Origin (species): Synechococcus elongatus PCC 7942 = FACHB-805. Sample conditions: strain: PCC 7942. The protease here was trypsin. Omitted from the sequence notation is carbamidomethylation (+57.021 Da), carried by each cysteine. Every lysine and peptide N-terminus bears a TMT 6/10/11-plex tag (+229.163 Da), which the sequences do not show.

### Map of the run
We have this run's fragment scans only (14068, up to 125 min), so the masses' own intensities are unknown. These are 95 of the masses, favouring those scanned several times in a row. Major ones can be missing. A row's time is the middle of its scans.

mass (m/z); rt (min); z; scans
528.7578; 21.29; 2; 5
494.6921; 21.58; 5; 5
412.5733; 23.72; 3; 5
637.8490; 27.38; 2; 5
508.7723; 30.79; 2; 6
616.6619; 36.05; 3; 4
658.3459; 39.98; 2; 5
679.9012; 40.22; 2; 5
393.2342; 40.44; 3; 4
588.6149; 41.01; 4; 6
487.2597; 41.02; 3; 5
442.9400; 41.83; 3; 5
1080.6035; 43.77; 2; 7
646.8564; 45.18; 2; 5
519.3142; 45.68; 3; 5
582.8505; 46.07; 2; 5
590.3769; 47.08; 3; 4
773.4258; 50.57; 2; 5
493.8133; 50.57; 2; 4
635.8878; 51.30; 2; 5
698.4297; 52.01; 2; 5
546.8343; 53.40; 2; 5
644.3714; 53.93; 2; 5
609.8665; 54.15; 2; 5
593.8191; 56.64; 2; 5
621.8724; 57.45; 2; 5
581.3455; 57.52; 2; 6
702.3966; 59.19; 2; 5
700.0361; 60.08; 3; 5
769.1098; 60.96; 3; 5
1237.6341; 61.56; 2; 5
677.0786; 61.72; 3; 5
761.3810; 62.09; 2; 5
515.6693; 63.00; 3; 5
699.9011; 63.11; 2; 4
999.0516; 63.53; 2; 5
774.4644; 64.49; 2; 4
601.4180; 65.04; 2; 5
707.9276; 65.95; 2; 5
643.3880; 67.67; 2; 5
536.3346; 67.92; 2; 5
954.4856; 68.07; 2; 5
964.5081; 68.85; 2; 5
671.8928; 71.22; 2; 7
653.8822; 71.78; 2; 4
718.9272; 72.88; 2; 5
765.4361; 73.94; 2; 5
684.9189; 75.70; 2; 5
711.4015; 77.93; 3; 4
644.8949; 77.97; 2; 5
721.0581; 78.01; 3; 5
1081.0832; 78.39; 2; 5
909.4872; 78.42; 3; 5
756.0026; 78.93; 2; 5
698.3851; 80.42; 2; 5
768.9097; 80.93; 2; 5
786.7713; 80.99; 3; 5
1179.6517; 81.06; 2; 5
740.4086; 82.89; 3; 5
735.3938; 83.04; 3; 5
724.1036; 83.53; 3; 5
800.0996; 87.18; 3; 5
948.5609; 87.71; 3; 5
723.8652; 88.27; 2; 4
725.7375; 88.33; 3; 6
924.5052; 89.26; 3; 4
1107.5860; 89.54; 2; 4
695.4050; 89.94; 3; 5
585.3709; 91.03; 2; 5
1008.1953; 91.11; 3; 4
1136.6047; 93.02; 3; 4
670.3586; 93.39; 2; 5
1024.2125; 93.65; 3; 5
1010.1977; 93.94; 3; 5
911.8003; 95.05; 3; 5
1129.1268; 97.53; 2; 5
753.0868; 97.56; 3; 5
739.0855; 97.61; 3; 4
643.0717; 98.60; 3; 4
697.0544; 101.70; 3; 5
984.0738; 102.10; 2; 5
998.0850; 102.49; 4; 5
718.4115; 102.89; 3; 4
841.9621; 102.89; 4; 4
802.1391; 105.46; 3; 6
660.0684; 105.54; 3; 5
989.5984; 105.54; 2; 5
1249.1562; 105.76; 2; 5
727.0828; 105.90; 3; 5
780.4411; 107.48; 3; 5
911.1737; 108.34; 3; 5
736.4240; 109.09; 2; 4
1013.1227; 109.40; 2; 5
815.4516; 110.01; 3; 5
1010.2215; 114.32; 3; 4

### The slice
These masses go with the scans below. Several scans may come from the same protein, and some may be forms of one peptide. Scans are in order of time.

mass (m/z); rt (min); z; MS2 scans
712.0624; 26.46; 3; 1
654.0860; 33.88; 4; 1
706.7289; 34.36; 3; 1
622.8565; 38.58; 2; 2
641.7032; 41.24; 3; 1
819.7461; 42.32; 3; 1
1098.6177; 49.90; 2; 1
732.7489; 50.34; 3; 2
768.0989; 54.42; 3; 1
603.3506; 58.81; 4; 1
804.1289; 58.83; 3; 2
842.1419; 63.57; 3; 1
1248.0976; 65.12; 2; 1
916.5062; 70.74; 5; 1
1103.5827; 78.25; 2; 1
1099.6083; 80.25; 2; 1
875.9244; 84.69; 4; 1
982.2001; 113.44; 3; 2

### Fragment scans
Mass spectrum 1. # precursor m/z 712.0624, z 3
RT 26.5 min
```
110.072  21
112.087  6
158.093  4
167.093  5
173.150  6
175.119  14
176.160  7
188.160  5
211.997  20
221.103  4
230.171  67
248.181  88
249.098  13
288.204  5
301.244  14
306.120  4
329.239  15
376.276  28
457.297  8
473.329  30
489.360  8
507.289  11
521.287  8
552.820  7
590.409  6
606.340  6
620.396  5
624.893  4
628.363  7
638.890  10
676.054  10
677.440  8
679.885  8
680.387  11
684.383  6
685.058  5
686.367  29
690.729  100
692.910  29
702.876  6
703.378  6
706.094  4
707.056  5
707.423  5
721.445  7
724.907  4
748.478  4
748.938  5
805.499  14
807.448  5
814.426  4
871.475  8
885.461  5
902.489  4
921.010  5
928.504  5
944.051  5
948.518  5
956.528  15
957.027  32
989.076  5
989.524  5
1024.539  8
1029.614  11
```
Annotated peaks:
376.276,y1 +K
489.360,y2 +L
590.409,y3 +T
677.440,y4 +S
748.478,y5 +A
724.907,y12++
329.239,b1 +V
457.297,b2 +Q
686.367,b4 +ND
814.426,b6 +AG
885.461,b7 +A
521.287,b8++ +R
1029.614,y8-CH4SO
680.387,y11-H2O++
692.910,y12-CH4SO++
1024.539,b8-NH3
301.244,a1
690.729,prec-CH4SO+++
112.087,R-NH3 immonium
230.171,whole tag
Putative peptide: VQNDAGARPTM[+15.9949]ASTLK, probability 0.99

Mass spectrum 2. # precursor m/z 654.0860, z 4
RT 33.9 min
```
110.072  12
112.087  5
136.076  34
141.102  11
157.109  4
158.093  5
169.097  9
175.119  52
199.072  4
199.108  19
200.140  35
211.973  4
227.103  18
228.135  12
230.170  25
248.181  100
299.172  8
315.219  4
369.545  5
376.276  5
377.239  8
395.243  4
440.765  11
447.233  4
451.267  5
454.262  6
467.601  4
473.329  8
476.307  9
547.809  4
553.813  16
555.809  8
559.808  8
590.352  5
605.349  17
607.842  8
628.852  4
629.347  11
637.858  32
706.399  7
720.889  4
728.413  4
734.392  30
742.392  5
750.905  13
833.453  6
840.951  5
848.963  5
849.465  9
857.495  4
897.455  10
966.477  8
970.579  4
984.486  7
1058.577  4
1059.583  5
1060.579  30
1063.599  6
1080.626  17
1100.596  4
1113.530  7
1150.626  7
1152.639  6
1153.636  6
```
Annotated peaks:
175.119,y1 +R
440.765,y7++
553.813,y9++ +PE
369.545,y9+++
637.858,y11++ +PA
750.905,y13++ +PE
377.239,b1 +F
476.307,b2 +V
605.349,b3 +E
734.392,b4 +E
897.455,b5 +Y
984.486,b6 +S
1113.530,b7 +E
157.109,y1-H2O
158.093,y1-NH3
628.852,y11-H2O++
629.347,y11-NH3++
742.392,y13-NH3++
966.477,b6-H2O
706.399,a4
112.087,R-NH3 immonium
136.076,Y immonium
230.170,whole tag
Putative peptide: FVEEYSEPEPAPEPARPQRR, probability 0.99

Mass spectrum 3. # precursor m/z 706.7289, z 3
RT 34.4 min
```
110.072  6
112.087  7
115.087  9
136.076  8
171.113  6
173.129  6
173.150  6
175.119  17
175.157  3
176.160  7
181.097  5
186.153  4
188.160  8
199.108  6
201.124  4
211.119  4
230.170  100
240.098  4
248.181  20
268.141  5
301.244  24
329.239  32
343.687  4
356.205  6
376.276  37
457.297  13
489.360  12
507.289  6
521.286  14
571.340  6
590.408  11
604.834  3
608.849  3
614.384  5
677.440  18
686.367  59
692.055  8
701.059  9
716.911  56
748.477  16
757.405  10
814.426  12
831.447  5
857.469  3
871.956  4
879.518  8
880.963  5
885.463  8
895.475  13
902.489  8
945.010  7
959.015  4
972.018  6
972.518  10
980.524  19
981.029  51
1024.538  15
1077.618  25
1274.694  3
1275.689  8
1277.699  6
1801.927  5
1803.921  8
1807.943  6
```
Compared with scan 1, this peptide measures about 16.00 Da lighter. The peaks in common include scan 1's b6, b7, b8++, y1, y2, y3, y4 and y5. Moved by the same mass, divided by the ion's charge: scan 1's y12++ to 716.911.
Annotated peaks:
376.276,y1 +K
489.360,y2 +L
590.408,y3 +T
677.440,y4 +S
748.477,y5 +A
879.518,y6 +M
1077.618,y8 +PT
716.911,y12++
831.447,y14++ +ND
895.475,y15++ +Q
329.239,b1 +V
457.297,b2 +Q
571.340,b3 +N
686.367,b4 +D
757.405,b5 +A
814.426,b6 +G
885.463,b7 +A
521.286,b8++ +R
871.956,b15++
608.849,y9-NH3++
1024.538,b8-NH3
301.244,a1
857.469,a7
701.059,prec-NH3+++
171.113,internal-PT-CO
181.097,internal-PT-H2O
199.108,internal-PT
356.205,internal-AGAR
112.087,R-NH3 immonium
230.170,whole tag
Putative peptide: VQNDAGARPTMASTLK, probability 0.99

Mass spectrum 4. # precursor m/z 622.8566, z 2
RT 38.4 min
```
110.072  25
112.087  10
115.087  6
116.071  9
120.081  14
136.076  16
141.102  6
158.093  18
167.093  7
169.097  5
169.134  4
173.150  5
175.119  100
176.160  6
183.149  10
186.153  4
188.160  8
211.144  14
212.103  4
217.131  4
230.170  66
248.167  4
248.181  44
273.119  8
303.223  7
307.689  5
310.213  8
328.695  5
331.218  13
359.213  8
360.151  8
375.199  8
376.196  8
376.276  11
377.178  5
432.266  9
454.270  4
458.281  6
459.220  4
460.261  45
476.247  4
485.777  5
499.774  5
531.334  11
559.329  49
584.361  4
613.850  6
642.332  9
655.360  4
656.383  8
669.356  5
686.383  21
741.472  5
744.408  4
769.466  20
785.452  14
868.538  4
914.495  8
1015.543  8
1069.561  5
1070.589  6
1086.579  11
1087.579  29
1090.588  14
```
Annotated peaks:
175.119,y1 +R
377.178,y3 +SD
476.247,y4 +V
686.383,y6 +PI
785.452,y7 +V
914.495,y8 +E
331.218,b1 +T
460.261,b2 +E
559.329,b3 +V
656.383,b4 +P
769.466,b5 +I
868.538,b6 +V
1070.589,b8 +SD
158.093,y1-NH3
273.119,y2-NH3
360.151,y3-NH3
459.220,y4-NH3
669.356,y6-NH3
303.223,a1
432.266,a2
531.334,a3
741.472,a5
613.850,prec-H2O++
183.149,internal-PI-CO
211.144,internal-PI
310.213,internal-VPI
112.087,R-NH3 immonium
230.170,whole tag
Putative peptide: TEVPIVSDR, probability 0.99

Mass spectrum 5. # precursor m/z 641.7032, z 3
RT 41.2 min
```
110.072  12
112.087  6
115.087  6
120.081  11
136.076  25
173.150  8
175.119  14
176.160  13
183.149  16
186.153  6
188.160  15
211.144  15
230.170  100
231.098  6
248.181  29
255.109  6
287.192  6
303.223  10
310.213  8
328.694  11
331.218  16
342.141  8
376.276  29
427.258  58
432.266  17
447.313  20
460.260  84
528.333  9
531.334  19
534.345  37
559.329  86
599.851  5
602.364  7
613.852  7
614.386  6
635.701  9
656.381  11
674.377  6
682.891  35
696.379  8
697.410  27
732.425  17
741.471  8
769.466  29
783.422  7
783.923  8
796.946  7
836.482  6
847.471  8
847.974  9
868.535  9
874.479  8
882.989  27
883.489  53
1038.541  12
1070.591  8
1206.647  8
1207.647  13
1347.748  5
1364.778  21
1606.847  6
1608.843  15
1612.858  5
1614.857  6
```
Against scan 4, the neutral mass is about 678.39 Da heavier. The peaks in common include scan 4's b1, b2, b3, b4, b5, b6 and b8. Moved by the same mass: scan 4's y6 to 1364.778 (y10 here).
Annotated peaks:
376.276,y1 +K
447.313,y2 +A
534.345,y3 +S
697.410,y4 +Y
427.258,y5++ +R
1364.778,y10
682.891,y10++
732.425,y11++ +V
796.946,y12++ +E
331.218,b1 +T
460.260,b2 +E
559.329,b3 +V
656.381,b4 +P
769.466,b5 +I
868.535,b6 +V
1070.591,b8 +SD
613.852,b9++ +R
836.482,y5-NH3
1038.541,y7-NH3
1347.748,y10-NH3
674.377,y10-NH3++
303.223,a1
432.266,a2
531.334,a3
741.471,a5
635.701,prec-H2O+++
183.149,internal-PI-CO
211.144,internal-PI
310.213,internal-VPI
112.087,R-NH3 immonium
136.076,Y immonium
230.170,whole tag
Putative peptide: TEVPIVSDRYSAK, probability 0.99

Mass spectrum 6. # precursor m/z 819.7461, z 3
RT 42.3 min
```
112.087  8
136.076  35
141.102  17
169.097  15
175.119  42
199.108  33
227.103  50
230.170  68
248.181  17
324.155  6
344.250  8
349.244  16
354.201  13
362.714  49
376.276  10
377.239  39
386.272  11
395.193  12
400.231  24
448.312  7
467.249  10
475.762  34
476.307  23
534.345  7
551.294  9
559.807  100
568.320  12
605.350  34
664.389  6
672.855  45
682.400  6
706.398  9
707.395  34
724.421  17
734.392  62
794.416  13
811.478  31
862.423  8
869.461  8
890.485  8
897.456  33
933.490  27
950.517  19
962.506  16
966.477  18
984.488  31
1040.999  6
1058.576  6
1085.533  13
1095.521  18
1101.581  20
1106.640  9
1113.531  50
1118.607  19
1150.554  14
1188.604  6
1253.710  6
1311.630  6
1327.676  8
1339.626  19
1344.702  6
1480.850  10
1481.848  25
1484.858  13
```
Against scan 2, the neutral mass is about 156.10 Da lighter. Shared peaks include that scan's b1, b2, b3, b4, b5, b6, b7 and y1. Moved by the same mass, divided by the ion's charge: that scan's y7++ to 362.714 (y6++ here), y9++ to 475.762 (y8++ here), y11++ to 559.807 (y10++ here), y13++ to 672.855 (y12++ here).
Annotated peaks:
175.119,y1 +R
400.231,y3 +PQ
724.421,y6 +PAR
362.714,y6++
950.517,y8 +PE
475.762,y8++
1118.607,y10 +PA
559.807,y10++
1344.702,y12 +PE
672.855,y12++
862.423,y15++ +YSE
1040.999,y18++ +VEE
377.239,b1 +F
476.307,b2 +V
605.350,b3 +E
734.392,b4 +E
897.456,b5 +Y
984.488,b6 +S
1113.531,b7 +E
1339.626,b9 +PE
707.395,y6-NH3
354.201,y6-NH3++
933.490,y8-NH3
467.249,y8-NH3++
1101.581,y10-NH3
551.294,y10-NH3++
1327.676,y12-NH3
966.477,b6-H2O
1095.521,b7-H2O
349.244,a1
448.312,a2
706.398,a4
869.461,a5
1085.533,a7
1311.630,a9
141.102,internal-PA-CO
169.097,internal-PA
199.108,internal-EP-CO
227.103,internal-EP
324.155,internal-PEP
395.193,internal-PEPA
112.087,R-NH3 immonium
136.076,Y immonium
230.170,whole tag
Putative peptide: FVEEYSEPEPAPEPARPQR, probability 0.99

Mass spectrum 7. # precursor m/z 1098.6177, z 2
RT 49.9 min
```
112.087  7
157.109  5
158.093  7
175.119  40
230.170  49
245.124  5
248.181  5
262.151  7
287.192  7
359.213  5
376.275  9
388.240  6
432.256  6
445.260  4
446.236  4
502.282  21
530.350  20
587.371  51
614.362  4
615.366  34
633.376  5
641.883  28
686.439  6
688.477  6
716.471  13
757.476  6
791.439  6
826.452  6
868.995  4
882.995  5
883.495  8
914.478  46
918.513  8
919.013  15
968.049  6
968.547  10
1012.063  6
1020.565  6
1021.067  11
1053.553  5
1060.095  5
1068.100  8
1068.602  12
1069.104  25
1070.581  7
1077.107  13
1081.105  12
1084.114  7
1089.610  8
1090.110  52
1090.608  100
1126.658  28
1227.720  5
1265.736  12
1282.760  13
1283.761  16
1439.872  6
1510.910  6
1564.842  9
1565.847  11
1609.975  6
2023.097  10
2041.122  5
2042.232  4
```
Annotated peaks:
175.119,y1 +R
262.151,y2 +S
432.256,y4 +AV
1126.658,y11
1282.760,y12 +R
641.883,y12++
791.439,y15++ +PSD
287.192,b1 +G
388.240,b2 +T
445.260,b3 +G
502.282,b4 +G
615.366,b5 +L
914.478,b8 +PSD
1070.581,b9 +R
826.452,b15++
882.995,b16++ +L
918.513,b17++ +A
968.049,b18++ +V
157.109,y1-H2O
158.093,y1-NH3
245.124,y2-NH3
1265.736,y12-NH3
633.376,y12-NH3++
1564.842,y15-NH3
1053.553,b9-NH3
1089.610,prec-H2O++
1090.110,prec-NH3++
112.087,R-NH3 immonium
230.170,whole tag
883.495,b16++ 13C
919.013,b17++ 13C
968.547,b18++ 13C
1090.608,prec-NH3++ 13C
1283.761,y12 13C
1565.847,y15-NH3 13C
Putative peptide: GTGGLPSDRPIGISNLAVSR, probability 0.99
Probable second peptide in the scan: EKPQVGEIVAVGPGK (2+, m/z 1098.17): y1 376.275, y3 530.350, y4 587.371, y5 686.439, b2 716.471, y6 757.476

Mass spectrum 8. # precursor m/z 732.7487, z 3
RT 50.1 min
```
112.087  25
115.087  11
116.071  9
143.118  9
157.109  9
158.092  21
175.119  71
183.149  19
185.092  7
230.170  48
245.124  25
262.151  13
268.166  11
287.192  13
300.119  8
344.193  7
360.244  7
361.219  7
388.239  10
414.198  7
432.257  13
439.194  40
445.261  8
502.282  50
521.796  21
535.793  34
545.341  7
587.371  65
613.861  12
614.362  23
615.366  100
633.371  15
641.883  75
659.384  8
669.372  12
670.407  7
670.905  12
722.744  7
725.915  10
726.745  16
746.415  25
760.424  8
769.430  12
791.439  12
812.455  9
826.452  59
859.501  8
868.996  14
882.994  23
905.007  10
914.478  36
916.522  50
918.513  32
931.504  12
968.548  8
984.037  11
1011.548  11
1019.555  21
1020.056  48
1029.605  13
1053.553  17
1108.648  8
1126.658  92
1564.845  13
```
The same neutral mass as scan 7, at another charge and at about the same time. Shared peaks include scan 7's b16++, b17++, y1, y2, y4, y11, y12++ and y15++.
Annotated peaks:
175.119,y1 +R
262.151,y2 +S
361.219,y3 +V
432.257,y4 +A
545.341,y5 +L
659.384,y6 +N
746.415,y7 +S
859.501,y8 +I
916.522,y9 +G
1029.605,y10 +I
1126.658,y11 +P
641.883,y12++ +R
791.439,y15++ +PSD
905.007,y18++ +GGL
287.192,b1 +G
388.239,b2 +T
445.261,b3 +G
502.282,b4 +G
615.366,b5 +L
914.478,b8 +PSD
535.793,b9++ +R
669.372,b12++ +PIG
725.915,b13++ +I
769.430,b14++ +S
826.452,b15++ +N
882.994,b16++ +L
918.513,b17++ +A
157.109,y1-H2O
158.092,y1-NH3
245.124,y2-NH3
344.193,y3-NH3
1108.648,y11-H2O
633.371,y12-NH3++
1564.845,y15-NH3
1053.553,b9-NH3
760.424,b14-H2O++
360.244,a2
587.371,a5
726.745,prec-H2O+++
185.092,internal-PS
268.166,internal-GLP
300.119,internal-PSD
112.087,R-NH3 immonium
230.170,whole tag
Putative peptide: GTGGLPSDRPIGISNLAVSR, probability 0.99

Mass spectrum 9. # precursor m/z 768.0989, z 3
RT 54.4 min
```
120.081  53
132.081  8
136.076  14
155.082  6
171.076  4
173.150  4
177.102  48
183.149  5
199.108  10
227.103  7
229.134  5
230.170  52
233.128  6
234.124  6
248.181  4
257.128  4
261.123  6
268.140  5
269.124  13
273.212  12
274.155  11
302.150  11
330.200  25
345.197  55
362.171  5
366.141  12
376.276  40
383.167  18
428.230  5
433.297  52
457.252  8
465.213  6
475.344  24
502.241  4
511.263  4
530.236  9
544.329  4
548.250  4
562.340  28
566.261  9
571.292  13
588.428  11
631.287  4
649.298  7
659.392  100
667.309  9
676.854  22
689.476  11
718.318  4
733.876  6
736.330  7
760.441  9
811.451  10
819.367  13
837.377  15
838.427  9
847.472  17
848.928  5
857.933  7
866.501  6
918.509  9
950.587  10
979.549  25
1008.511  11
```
Annotated peaks:
376.276,y1 +K
475.344,y2 +V
588.428,y3 +I
689.476,y4 +T
950.587,y6 +NF
866.501,y13++
979.549,y15++ +PE
345.197,b1 +D
571.292,b3 +PE
428.230,b5++ +QR
676.854,b10++
733.876,b11++ +N
857.933,b13++ +FT
838.427,b5-NH3
848.928,b13-H2O++
511.263,internal-PEQR
120.081,F immonium
230.170,whole tag
Putative peptide: DPEQRPITADNFTIVK, probability 0.99

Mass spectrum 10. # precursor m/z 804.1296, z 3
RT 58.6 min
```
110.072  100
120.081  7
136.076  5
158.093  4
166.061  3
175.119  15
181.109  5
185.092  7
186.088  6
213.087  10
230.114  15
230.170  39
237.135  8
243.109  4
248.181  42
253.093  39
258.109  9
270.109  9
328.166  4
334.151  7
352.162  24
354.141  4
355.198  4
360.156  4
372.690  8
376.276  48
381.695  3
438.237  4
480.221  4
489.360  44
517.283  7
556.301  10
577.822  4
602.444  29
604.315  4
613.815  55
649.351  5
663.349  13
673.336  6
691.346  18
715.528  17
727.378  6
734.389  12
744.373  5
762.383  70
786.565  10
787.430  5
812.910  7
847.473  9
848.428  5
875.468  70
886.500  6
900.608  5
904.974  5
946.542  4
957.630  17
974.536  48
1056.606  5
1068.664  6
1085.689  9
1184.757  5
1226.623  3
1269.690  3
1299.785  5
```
Annotated peaks:
376.276,y1 +K
489.360,y2 +L
602.444,y3 +I
715.528,y4 +L
786.565,y5 +A
900.608,y6 +N
957.630,y7 +G
1085.689,y8 +Q
1184.757,y9 +V
1299.785,y10 +D
517.283,b3 +GTE
604.315,b4 +S
691.346,b5 +S
762.383,b6 +A
875.468,b7 +I
974.536,b8 +V
556.301,b9++ +H
1226.623,b10 +D
613.815,b10++
663.349,b11++ +V
727.378,b12++ +Q
812.910,b14++ +GN
848.428,b15++ +A
904.974,b16++ +L
1068.664,y8-NH3
673.336,b5-H2O
744.373,b6-H2O
734.389,a6
847.473,a7
946.542,a8
158.093,internal-QG-CO
186.088,internal-QG
237.135,internal-VH
243.109,internal-GNA
253.093,internal-HD
352.162,internal-VHD
480.221,internal-HDVQ
110.072,H immonium
230.170,whole tag
Putative peptide: GTESSAIVHDVQGNALILK, probability 0.99

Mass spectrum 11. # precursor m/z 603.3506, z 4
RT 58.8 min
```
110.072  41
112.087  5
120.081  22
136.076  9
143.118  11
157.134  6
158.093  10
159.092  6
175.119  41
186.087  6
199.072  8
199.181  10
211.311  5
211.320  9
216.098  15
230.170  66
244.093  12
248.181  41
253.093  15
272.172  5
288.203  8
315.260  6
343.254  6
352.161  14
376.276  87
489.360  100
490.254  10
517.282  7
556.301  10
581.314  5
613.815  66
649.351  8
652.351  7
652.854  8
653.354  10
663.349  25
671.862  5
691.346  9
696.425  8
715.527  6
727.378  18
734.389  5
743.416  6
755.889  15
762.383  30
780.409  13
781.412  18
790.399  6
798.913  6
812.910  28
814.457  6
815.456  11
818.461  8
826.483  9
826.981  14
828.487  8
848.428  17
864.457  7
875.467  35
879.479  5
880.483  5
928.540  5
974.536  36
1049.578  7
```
The same neutral mass as scan 10, in a different charge state and at about the same time. Recurring here: scan 10's b10++, b11++, b12++, b14++, b15++, y1, y2 and y4.
Annotated peaks:
376.276,y1 +K
489.360,y2 +L
715.527,y4 +LI
517.282,b3 +GTE
691.346,b5 +SS
762.383,b6 +A
875.467,b7 +I
974.536,b8 +V
556.301,b9++ +H
613.815,b10++ +D
663.349,b11++ +V
727.378,b12++ +Q
755.889,b13++ +G
812.910,b14++ +N
848.428,b15++ +A
734.389,a6
158.093,internal-QG-CO
186.087,internal-QG
253.093,internal-HD
352.161,internal-VHD
110.072,H immonium
230.170,whole tag
Putative peptide: GTESSAIVHDVQGNALILK, probability 0.99
Probable second peptide in the scan: TYSAQVIANAQALAR (3+, m/z 602.67): y1 175.119, b3 581.314, b4 652.351, y7 743.416, b5 780.409, y8 814.457, b6 879.479

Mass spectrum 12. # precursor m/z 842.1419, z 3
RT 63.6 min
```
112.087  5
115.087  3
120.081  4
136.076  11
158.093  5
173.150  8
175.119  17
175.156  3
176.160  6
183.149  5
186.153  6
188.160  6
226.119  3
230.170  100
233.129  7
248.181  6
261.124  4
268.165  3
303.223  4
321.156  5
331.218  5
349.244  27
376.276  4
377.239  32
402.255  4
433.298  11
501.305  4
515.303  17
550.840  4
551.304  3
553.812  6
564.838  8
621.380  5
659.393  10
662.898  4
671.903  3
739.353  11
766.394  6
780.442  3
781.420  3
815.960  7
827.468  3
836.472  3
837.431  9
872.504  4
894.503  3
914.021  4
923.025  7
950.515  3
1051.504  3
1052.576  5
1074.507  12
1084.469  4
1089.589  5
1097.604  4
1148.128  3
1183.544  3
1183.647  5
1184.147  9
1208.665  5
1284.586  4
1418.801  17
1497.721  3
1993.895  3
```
Annotated peaks:
175.119,y1 +R
781.420,y7
894.503,y8 +I
1052.576,y10 +SA
1208.665,y12 +GV
1418.801,y14 +PI
1097.604,y21++
331.218,b1 +T
551.304,b3 +YG
766.394,b5 +TN
837.431,b6 +A
950.515,b7 +I
553.812,b8++ +R
780.442,b13++
815.960,b14++ +A
872.504,b15++ +I
923.025,b16++ +T
158.093,y1-NH3
321.156,y2-NH3
1089.589,b8-NH3
914.021,b16-H2O++
303.223,a1
836.472,prec-NH3+++
268.165,internal-PIG
112.087,R-NH3 immonium
136.076,Y immonium
230.170,whole tag
Putative peptide: TYGTNAIRPIGVSAITVVGSYR, probability 0.99
Probable second peptide in the scan: SKEPEVLTVTEDWGAYSR (3+, m/z 842.45): y6 739.353, y9 1084.469, y10 1183.544, y11 1284.586

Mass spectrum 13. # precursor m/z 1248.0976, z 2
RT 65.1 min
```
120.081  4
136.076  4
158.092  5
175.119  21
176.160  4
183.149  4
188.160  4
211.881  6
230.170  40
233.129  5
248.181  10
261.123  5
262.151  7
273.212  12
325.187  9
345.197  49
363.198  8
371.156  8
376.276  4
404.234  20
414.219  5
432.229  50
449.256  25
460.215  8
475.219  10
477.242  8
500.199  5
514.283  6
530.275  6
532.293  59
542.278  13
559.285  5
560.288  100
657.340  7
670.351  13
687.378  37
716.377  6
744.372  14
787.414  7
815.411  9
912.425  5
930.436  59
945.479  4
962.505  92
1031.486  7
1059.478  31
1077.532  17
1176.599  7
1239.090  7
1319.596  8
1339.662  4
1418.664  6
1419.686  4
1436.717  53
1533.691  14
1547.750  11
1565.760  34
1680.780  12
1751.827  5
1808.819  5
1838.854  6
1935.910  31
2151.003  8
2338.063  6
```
Annotated peaks:
175.119,y1 +R
262.151,y2 +S
363.198,y3 +T
477.242,y4 +N
687.378,y6 +PL
962.505,y8 +FQ
1077.532,y9 +D
1176.599,y10 +V
1339.662,y11 +Y
1436.717,y12 +P
1565.760,y13 +E
1751.827,y15 +AD
1838.854,y16 +S
1935.910,y17 +P
2151.003,y19 +SQ
345.197,b1 +D
432.229,b2 +S
560.288,b3 +Q
657.340,b4 +P
744.372,b5 +S
815.411,b6 +A
930.436,b7 +D
1059.478,b8 +E
1319.596,b10 +PY
1418.664,b11 +V
1533.691,b12 +D
1808.819,b14 +FQ
158.092,y1-NH3
460.215,y4-NH3
670.351,y6-NH3
945.479,y8-NH3
1419.686,y12-NH3
1547.750,y13-H2O
414.219,b2-H2O
542.278,b3-H2O
912.425,b7-H2O
404.234,a2
532.293,a3
716.377,a5
787.414,a6
1031.486,a8
1239.090,prec-H2O++
233.129,internal-PY-CO
261.123,internal-PY
325.187,internal-PLN
371.156,internal-PSAD
475.219,internal-PYVD
500.199,internal-PSADE
120.081,F immonium
136.076,Y immonium
230.170,whole tag
Putative peptide: DSQPSADEPYVDFQPLNTSR, probability 0.99

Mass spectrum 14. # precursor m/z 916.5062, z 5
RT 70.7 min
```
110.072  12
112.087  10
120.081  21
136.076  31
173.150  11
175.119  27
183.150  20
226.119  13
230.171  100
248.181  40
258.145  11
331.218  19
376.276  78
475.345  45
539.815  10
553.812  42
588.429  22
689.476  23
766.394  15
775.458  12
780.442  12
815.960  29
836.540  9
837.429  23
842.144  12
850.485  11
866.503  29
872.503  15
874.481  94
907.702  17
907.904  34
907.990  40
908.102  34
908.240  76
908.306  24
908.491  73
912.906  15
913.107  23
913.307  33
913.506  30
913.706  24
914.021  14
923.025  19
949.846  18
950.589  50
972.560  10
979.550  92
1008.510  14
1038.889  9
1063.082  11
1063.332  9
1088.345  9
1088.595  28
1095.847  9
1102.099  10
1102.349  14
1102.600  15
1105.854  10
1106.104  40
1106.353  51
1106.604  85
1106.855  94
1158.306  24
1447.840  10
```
Relative to scan 12, the neutral mass is about 2054.09 Da heavier. The peaks in common include scan 12's b1, b5, b6, b8++, b13++, b14++, b15++ and b16++.
Annotated peaks:
376.276,y1 +K
475.345,y2 +V
588.429,y3 +I
689.476,y4 +T
836.540,y5 +F
950.589,y6 +N
1447.840,y11
866.503,y13++ +QR
979.550,y15++ +PE
1158.306,y30+++
331.218,b1 +T
766.394,b5
837.429,b6 +A
553.812,b8++ +IR
780.442,b13++
815.960,b14++ +A
872.503,b15++ +I
923.025,b16++ +T
972.560,b17++ +V
874.481,b23+++
949.846,b25+++ +PE
1106.104,y17-H2O++
914.021,b16-H2O++
912.906,prec-H2O^5
913.107,prec-NH3^5
258.145,internal-VSA
112.087,R-NH3 immonium
120.081,F immonium
136.076,Y immonium
230.171,whole tag
913.307,prec-NH3^5 13C
913.506,prec-NH3^5 13C2
913.706,prec-NH3^5 13C3
1106.604,y17-H2O++ 13C
Putative peptide: TYGTNAIRPIGVSAITVVGSYRDPEQRPITADNFTIVK, probability 0.90

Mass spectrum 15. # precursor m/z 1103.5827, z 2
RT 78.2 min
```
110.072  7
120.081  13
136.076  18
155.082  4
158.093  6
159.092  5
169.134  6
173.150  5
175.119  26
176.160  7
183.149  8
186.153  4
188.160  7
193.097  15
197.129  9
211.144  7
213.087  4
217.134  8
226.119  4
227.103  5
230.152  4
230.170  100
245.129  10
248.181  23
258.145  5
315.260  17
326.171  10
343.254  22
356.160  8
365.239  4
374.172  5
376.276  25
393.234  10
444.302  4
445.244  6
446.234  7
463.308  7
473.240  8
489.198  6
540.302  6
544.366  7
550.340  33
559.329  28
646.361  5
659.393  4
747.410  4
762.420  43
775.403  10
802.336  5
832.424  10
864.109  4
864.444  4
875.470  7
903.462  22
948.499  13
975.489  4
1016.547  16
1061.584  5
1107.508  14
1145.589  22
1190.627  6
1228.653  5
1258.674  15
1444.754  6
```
Annotated peaks:
376.276,y1 +K
463.308,y2 +S
550.340,y3 +S
762.420,y5 +PD
948.499,y6 +W
1061.584,y7 +L
1190.627,y8 +E
343.254,b1 +L
444.302,b2 +T
559.329,b3 +D
646.361,b4 +S
775.403,b5 +E
832.424,b6 +G
903.462,b7 +A
1016.547,b8 +I
1145.589,b9 +E
1258.674,b10 +L
1444.754,b11 +W
315.260,a1
747.410,a5
875.470,a7
213.087,internal-PD
159.092,W immonium
230.170,whole tag
Putative peptide: LTDSEGAIELWPDSSK, probability 0.99

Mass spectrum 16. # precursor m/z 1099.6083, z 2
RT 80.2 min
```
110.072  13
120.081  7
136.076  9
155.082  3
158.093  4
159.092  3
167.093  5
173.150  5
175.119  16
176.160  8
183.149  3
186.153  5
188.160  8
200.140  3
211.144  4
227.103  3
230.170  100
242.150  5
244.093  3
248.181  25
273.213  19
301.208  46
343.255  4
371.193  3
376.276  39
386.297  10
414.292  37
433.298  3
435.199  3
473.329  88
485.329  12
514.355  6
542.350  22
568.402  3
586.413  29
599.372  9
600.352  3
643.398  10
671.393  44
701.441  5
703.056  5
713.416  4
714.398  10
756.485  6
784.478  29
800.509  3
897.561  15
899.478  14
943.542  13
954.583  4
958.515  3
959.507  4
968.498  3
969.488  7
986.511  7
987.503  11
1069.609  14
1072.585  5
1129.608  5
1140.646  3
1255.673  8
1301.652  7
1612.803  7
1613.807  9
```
Annotated peaks:
376.276,y1 +K
473.329,y2 +P
586.413,y3 +L
701.441,y4 +D
943.542,y7 +GGQ
1129.608,y9 +AD
1301.652,y11 +GD
301.208,b1 +A
414.292,b2 +L
542.350,b3 +Q
671.393,b4 +E
784.478,b5 +L
897.561,b6 +L
954.583,b7 +G
1069.609,b8 +D
1140.646,b9 +A
1255.673,b10 +D
1612.803,b14
568.402,y3-H2O
273.213,a1
386.297,a2
514.355,a3
643.398,a4
756.485,a5
183.149,internal-LP-CO
211.144,internal-LP
242.150,internal-LQ
244.093,internal-QD
371.193,internal-LQE
230.170,whole tag
1613.807,b14 13C
Putative peptide: ALQELLGDADGGQDLPK, probability 0.99

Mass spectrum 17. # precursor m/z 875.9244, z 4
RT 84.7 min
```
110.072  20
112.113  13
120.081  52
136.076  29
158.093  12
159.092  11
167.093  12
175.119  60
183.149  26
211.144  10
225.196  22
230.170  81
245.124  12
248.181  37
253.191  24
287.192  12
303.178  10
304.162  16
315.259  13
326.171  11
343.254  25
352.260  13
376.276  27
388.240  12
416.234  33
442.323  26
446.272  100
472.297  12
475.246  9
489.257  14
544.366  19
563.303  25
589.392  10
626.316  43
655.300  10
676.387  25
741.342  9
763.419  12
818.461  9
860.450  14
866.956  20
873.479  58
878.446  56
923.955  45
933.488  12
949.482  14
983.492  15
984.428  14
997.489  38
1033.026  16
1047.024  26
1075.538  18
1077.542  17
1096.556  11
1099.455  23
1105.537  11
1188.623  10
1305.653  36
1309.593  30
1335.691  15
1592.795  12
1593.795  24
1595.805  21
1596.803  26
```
Annotated peaks:
175.119,y1 +R
303.178,y2 +Q
489.257,y3 +W
626.316,y4 +H
741.342,y5 +D
984.428,y7 +NE
1099.455,y8 +D
1309.593,y10 +PI
655.300,y10++
343.254,b1 +L
442.323,b2 +V
589.392,b3 +F
818.461,b6 +GGD
933.488,b7 +D
1105.537,b9 +GD
923.955,b15++
997.489,b16++ +F
1047.024,b17++ +V
1096.556,b18++ +V
158.093,y1-NH3
315.259,a1
326.171,internal-PID
110.072,H immonium
120.081,F immonium
159.092,W immonium
230.170,whole tag
Putative peptide: LVFGGDDGDELDRVEFVVPIDNEDHWQR, probability 0.90
Probable second peptide in the scan: GEFLSDAQLDALSR (2+, m/z 875.96): b2 416.234, y4 446.272, b3 563.303, b4 676.387, b5 763.419, y8 873.479, b6 878.446, b7 949.482, y10 1075.538, b8 1077.542, y11 1188.623, b10 1305.653, y12 1335.691

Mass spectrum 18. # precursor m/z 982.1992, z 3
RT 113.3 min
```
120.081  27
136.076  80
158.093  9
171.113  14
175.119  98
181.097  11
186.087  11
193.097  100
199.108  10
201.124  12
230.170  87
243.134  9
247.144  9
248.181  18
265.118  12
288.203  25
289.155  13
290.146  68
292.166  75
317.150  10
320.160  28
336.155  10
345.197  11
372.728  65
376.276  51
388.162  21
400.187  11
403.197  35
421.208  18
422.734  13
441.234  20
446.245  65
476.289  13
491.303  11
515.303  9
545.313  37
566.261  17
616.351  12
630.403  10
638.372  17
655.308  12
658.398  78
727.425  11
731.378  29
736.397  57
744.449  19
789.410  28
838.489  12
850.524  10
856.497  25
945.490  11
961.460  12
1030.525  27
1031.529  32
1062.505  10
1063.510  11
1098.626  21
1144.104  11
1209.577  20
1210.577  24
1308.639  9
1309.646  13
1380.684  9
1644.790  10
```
Annotated peaks:
175.119,y1 +R
630.403,y5
744.449,y6 +N
372.728,y6++
736.397,y13++
1144.104,y20++
446.245,b2 +TD
545.313,b3 +V
658.398,b4 +L
856.497,b6 +PT
1098.626,b8 +IE
158.093,y1-NH3
727.425,y6-NH3
838.489,b6-H2O
441.234,internal-PTIE
120.081,F immonium
230.170,whole tag
Putative peptide: TDVLPTIELFDGIAEELDNVSLRR, probability 0.90

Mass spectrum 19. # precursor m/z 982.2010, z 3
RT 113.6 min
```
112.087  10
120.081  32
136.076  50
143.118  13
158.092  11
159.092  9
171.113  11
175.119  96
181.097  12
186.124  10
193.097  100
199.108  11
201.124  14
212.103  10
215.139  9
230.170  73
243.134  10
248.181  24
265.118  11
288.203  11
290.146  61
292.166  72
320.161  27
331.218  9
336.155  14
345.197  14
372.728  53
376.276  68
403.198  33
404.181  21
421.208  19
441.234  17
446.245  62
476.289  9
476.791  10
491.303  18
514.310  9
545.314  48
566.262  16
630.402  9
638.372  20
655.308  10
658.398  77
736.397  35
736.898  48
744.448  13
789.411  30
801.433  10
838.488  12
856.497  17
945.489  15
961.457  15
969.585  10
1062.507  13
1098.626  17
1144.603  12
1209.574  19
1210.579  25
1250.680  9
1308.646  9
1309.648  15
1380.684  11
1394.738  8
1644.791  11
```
The same precursor as scan 18 and at about the same time. Shared peaks include that scan's b4, b6, b8, y1, y5, y6, y6++ and y13++.
Annotated peaks:
175.119,y1 +R
630.402,y5
744.448,y6 +N
372.728,y6++
736.397,y13++
331.218,b1 +T
446.245,b2 +D
545.314,b3 +V
658.398,b4 +L
856.497,b6 +PT
969.585,b7 +I
1098.626,b8 +E
158.092,y1-NH3
514.310,y4-NH3
838.488,b6-H2O
441.234,internal-PTIE
112.087,R-NH3 immonium
120.081,F immonium
230.170,whole tag
736.898,y13++ 13C
Putative peptide: TDVLPTIELFDGIAEELDNVSLRR, probability 0.90

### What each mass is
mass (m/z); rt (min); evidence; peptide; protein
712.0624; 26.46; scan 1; VQNDAGARPTM[+15.9949]ASTLK; Uncharacterized protein (Q31NA5)
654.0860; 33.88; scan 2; FVEEYSEPEPAPEPARPQRR; Ycf66-like protein (Q31LM4)
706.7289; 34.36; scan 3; VQNDAGARPTMASTLK; Uncharacterized protein (Q31NA5)
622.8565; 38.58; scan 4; TEVPIVSDR; psbE
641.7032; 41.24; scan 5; TEVPIVSDRYSAK; psbE
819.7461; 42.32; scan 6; FVEEYSEPEPAPEPARPQR; Ycf66-like protein (Q31LM4)
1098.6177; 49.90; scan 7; GTGGLPSDRPIGISNLAVSR; Uncharacterized protein (Q31NA5)
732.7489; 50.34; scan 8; GTGGLPSDRPIGISNLAVSR; Uncharacterized protein (Q31NA5)
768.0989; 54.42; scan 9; DPEQRPITADNFTIVK; Uncharacterized protein (Q31NA5)
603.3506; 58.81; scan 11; GTESSAIVHDVQGNALILK; Uncharacterized protein (Q31NA5)
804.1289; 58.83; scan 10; GTESSAIVHDVQGNALILK; Uncharacterized protein (Q31NA5)
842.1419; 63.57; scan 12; TYGTNAIRPIGVSAITVVGSYR; Uncharacterized protein (Q31NA5)
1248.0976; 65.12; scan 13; DSQPSADEPYVDFQPLNTSR; Ycf66-like protein (Q31LM4)
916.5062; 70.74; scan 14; TYGTNAIRPIGVSAITVVGSYRDPEQRPITADNFTIVK; Uncharacterized protein (Q31NA5)
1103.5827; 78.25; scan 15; LTDSEGAIELWPDSSK; psbW
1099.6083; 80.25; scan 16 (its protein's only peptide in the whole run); ALQELLGDADGGQDLPK; Uncharacterized protein (Q31Q78) (rests on one peptide)
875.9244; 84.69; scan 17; LVFGGDDGDELDRVEFVVPIDNEDHWQR; psbW
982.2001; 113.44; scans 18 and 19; TDVLPTIELFDGIAEELDNVSLRR; psbW

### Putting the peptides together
- Scans 1, 3, 7, 8, 9, 10, 11, 12 and 14: 6 peptides of Uncharacterized protein (Synpcc7942_1434, Q31NA5). These scans cover residues 77-169 of its 199 residues.
- Scans 2, 6 and 13: 3 peptides of Ycf66-like protein (Synpcc7942_2015, Q31LM4). These scans cover residues 191-210 and 243-262 of its 277 residues.
- Scans 4 and 5: 2 peptides of Cytochrome b559 subunit alpha (psbE, Q8KPP3). These scans cover residues 62-74 of its 83 residues.
- Scans 15, 17, 18 and 19: 3 peptides of Photosystem II reaction center Psb28 protein (psbW, Q8GIS4). These scans cover residues 2-25 and 60-103 of its 124 residues.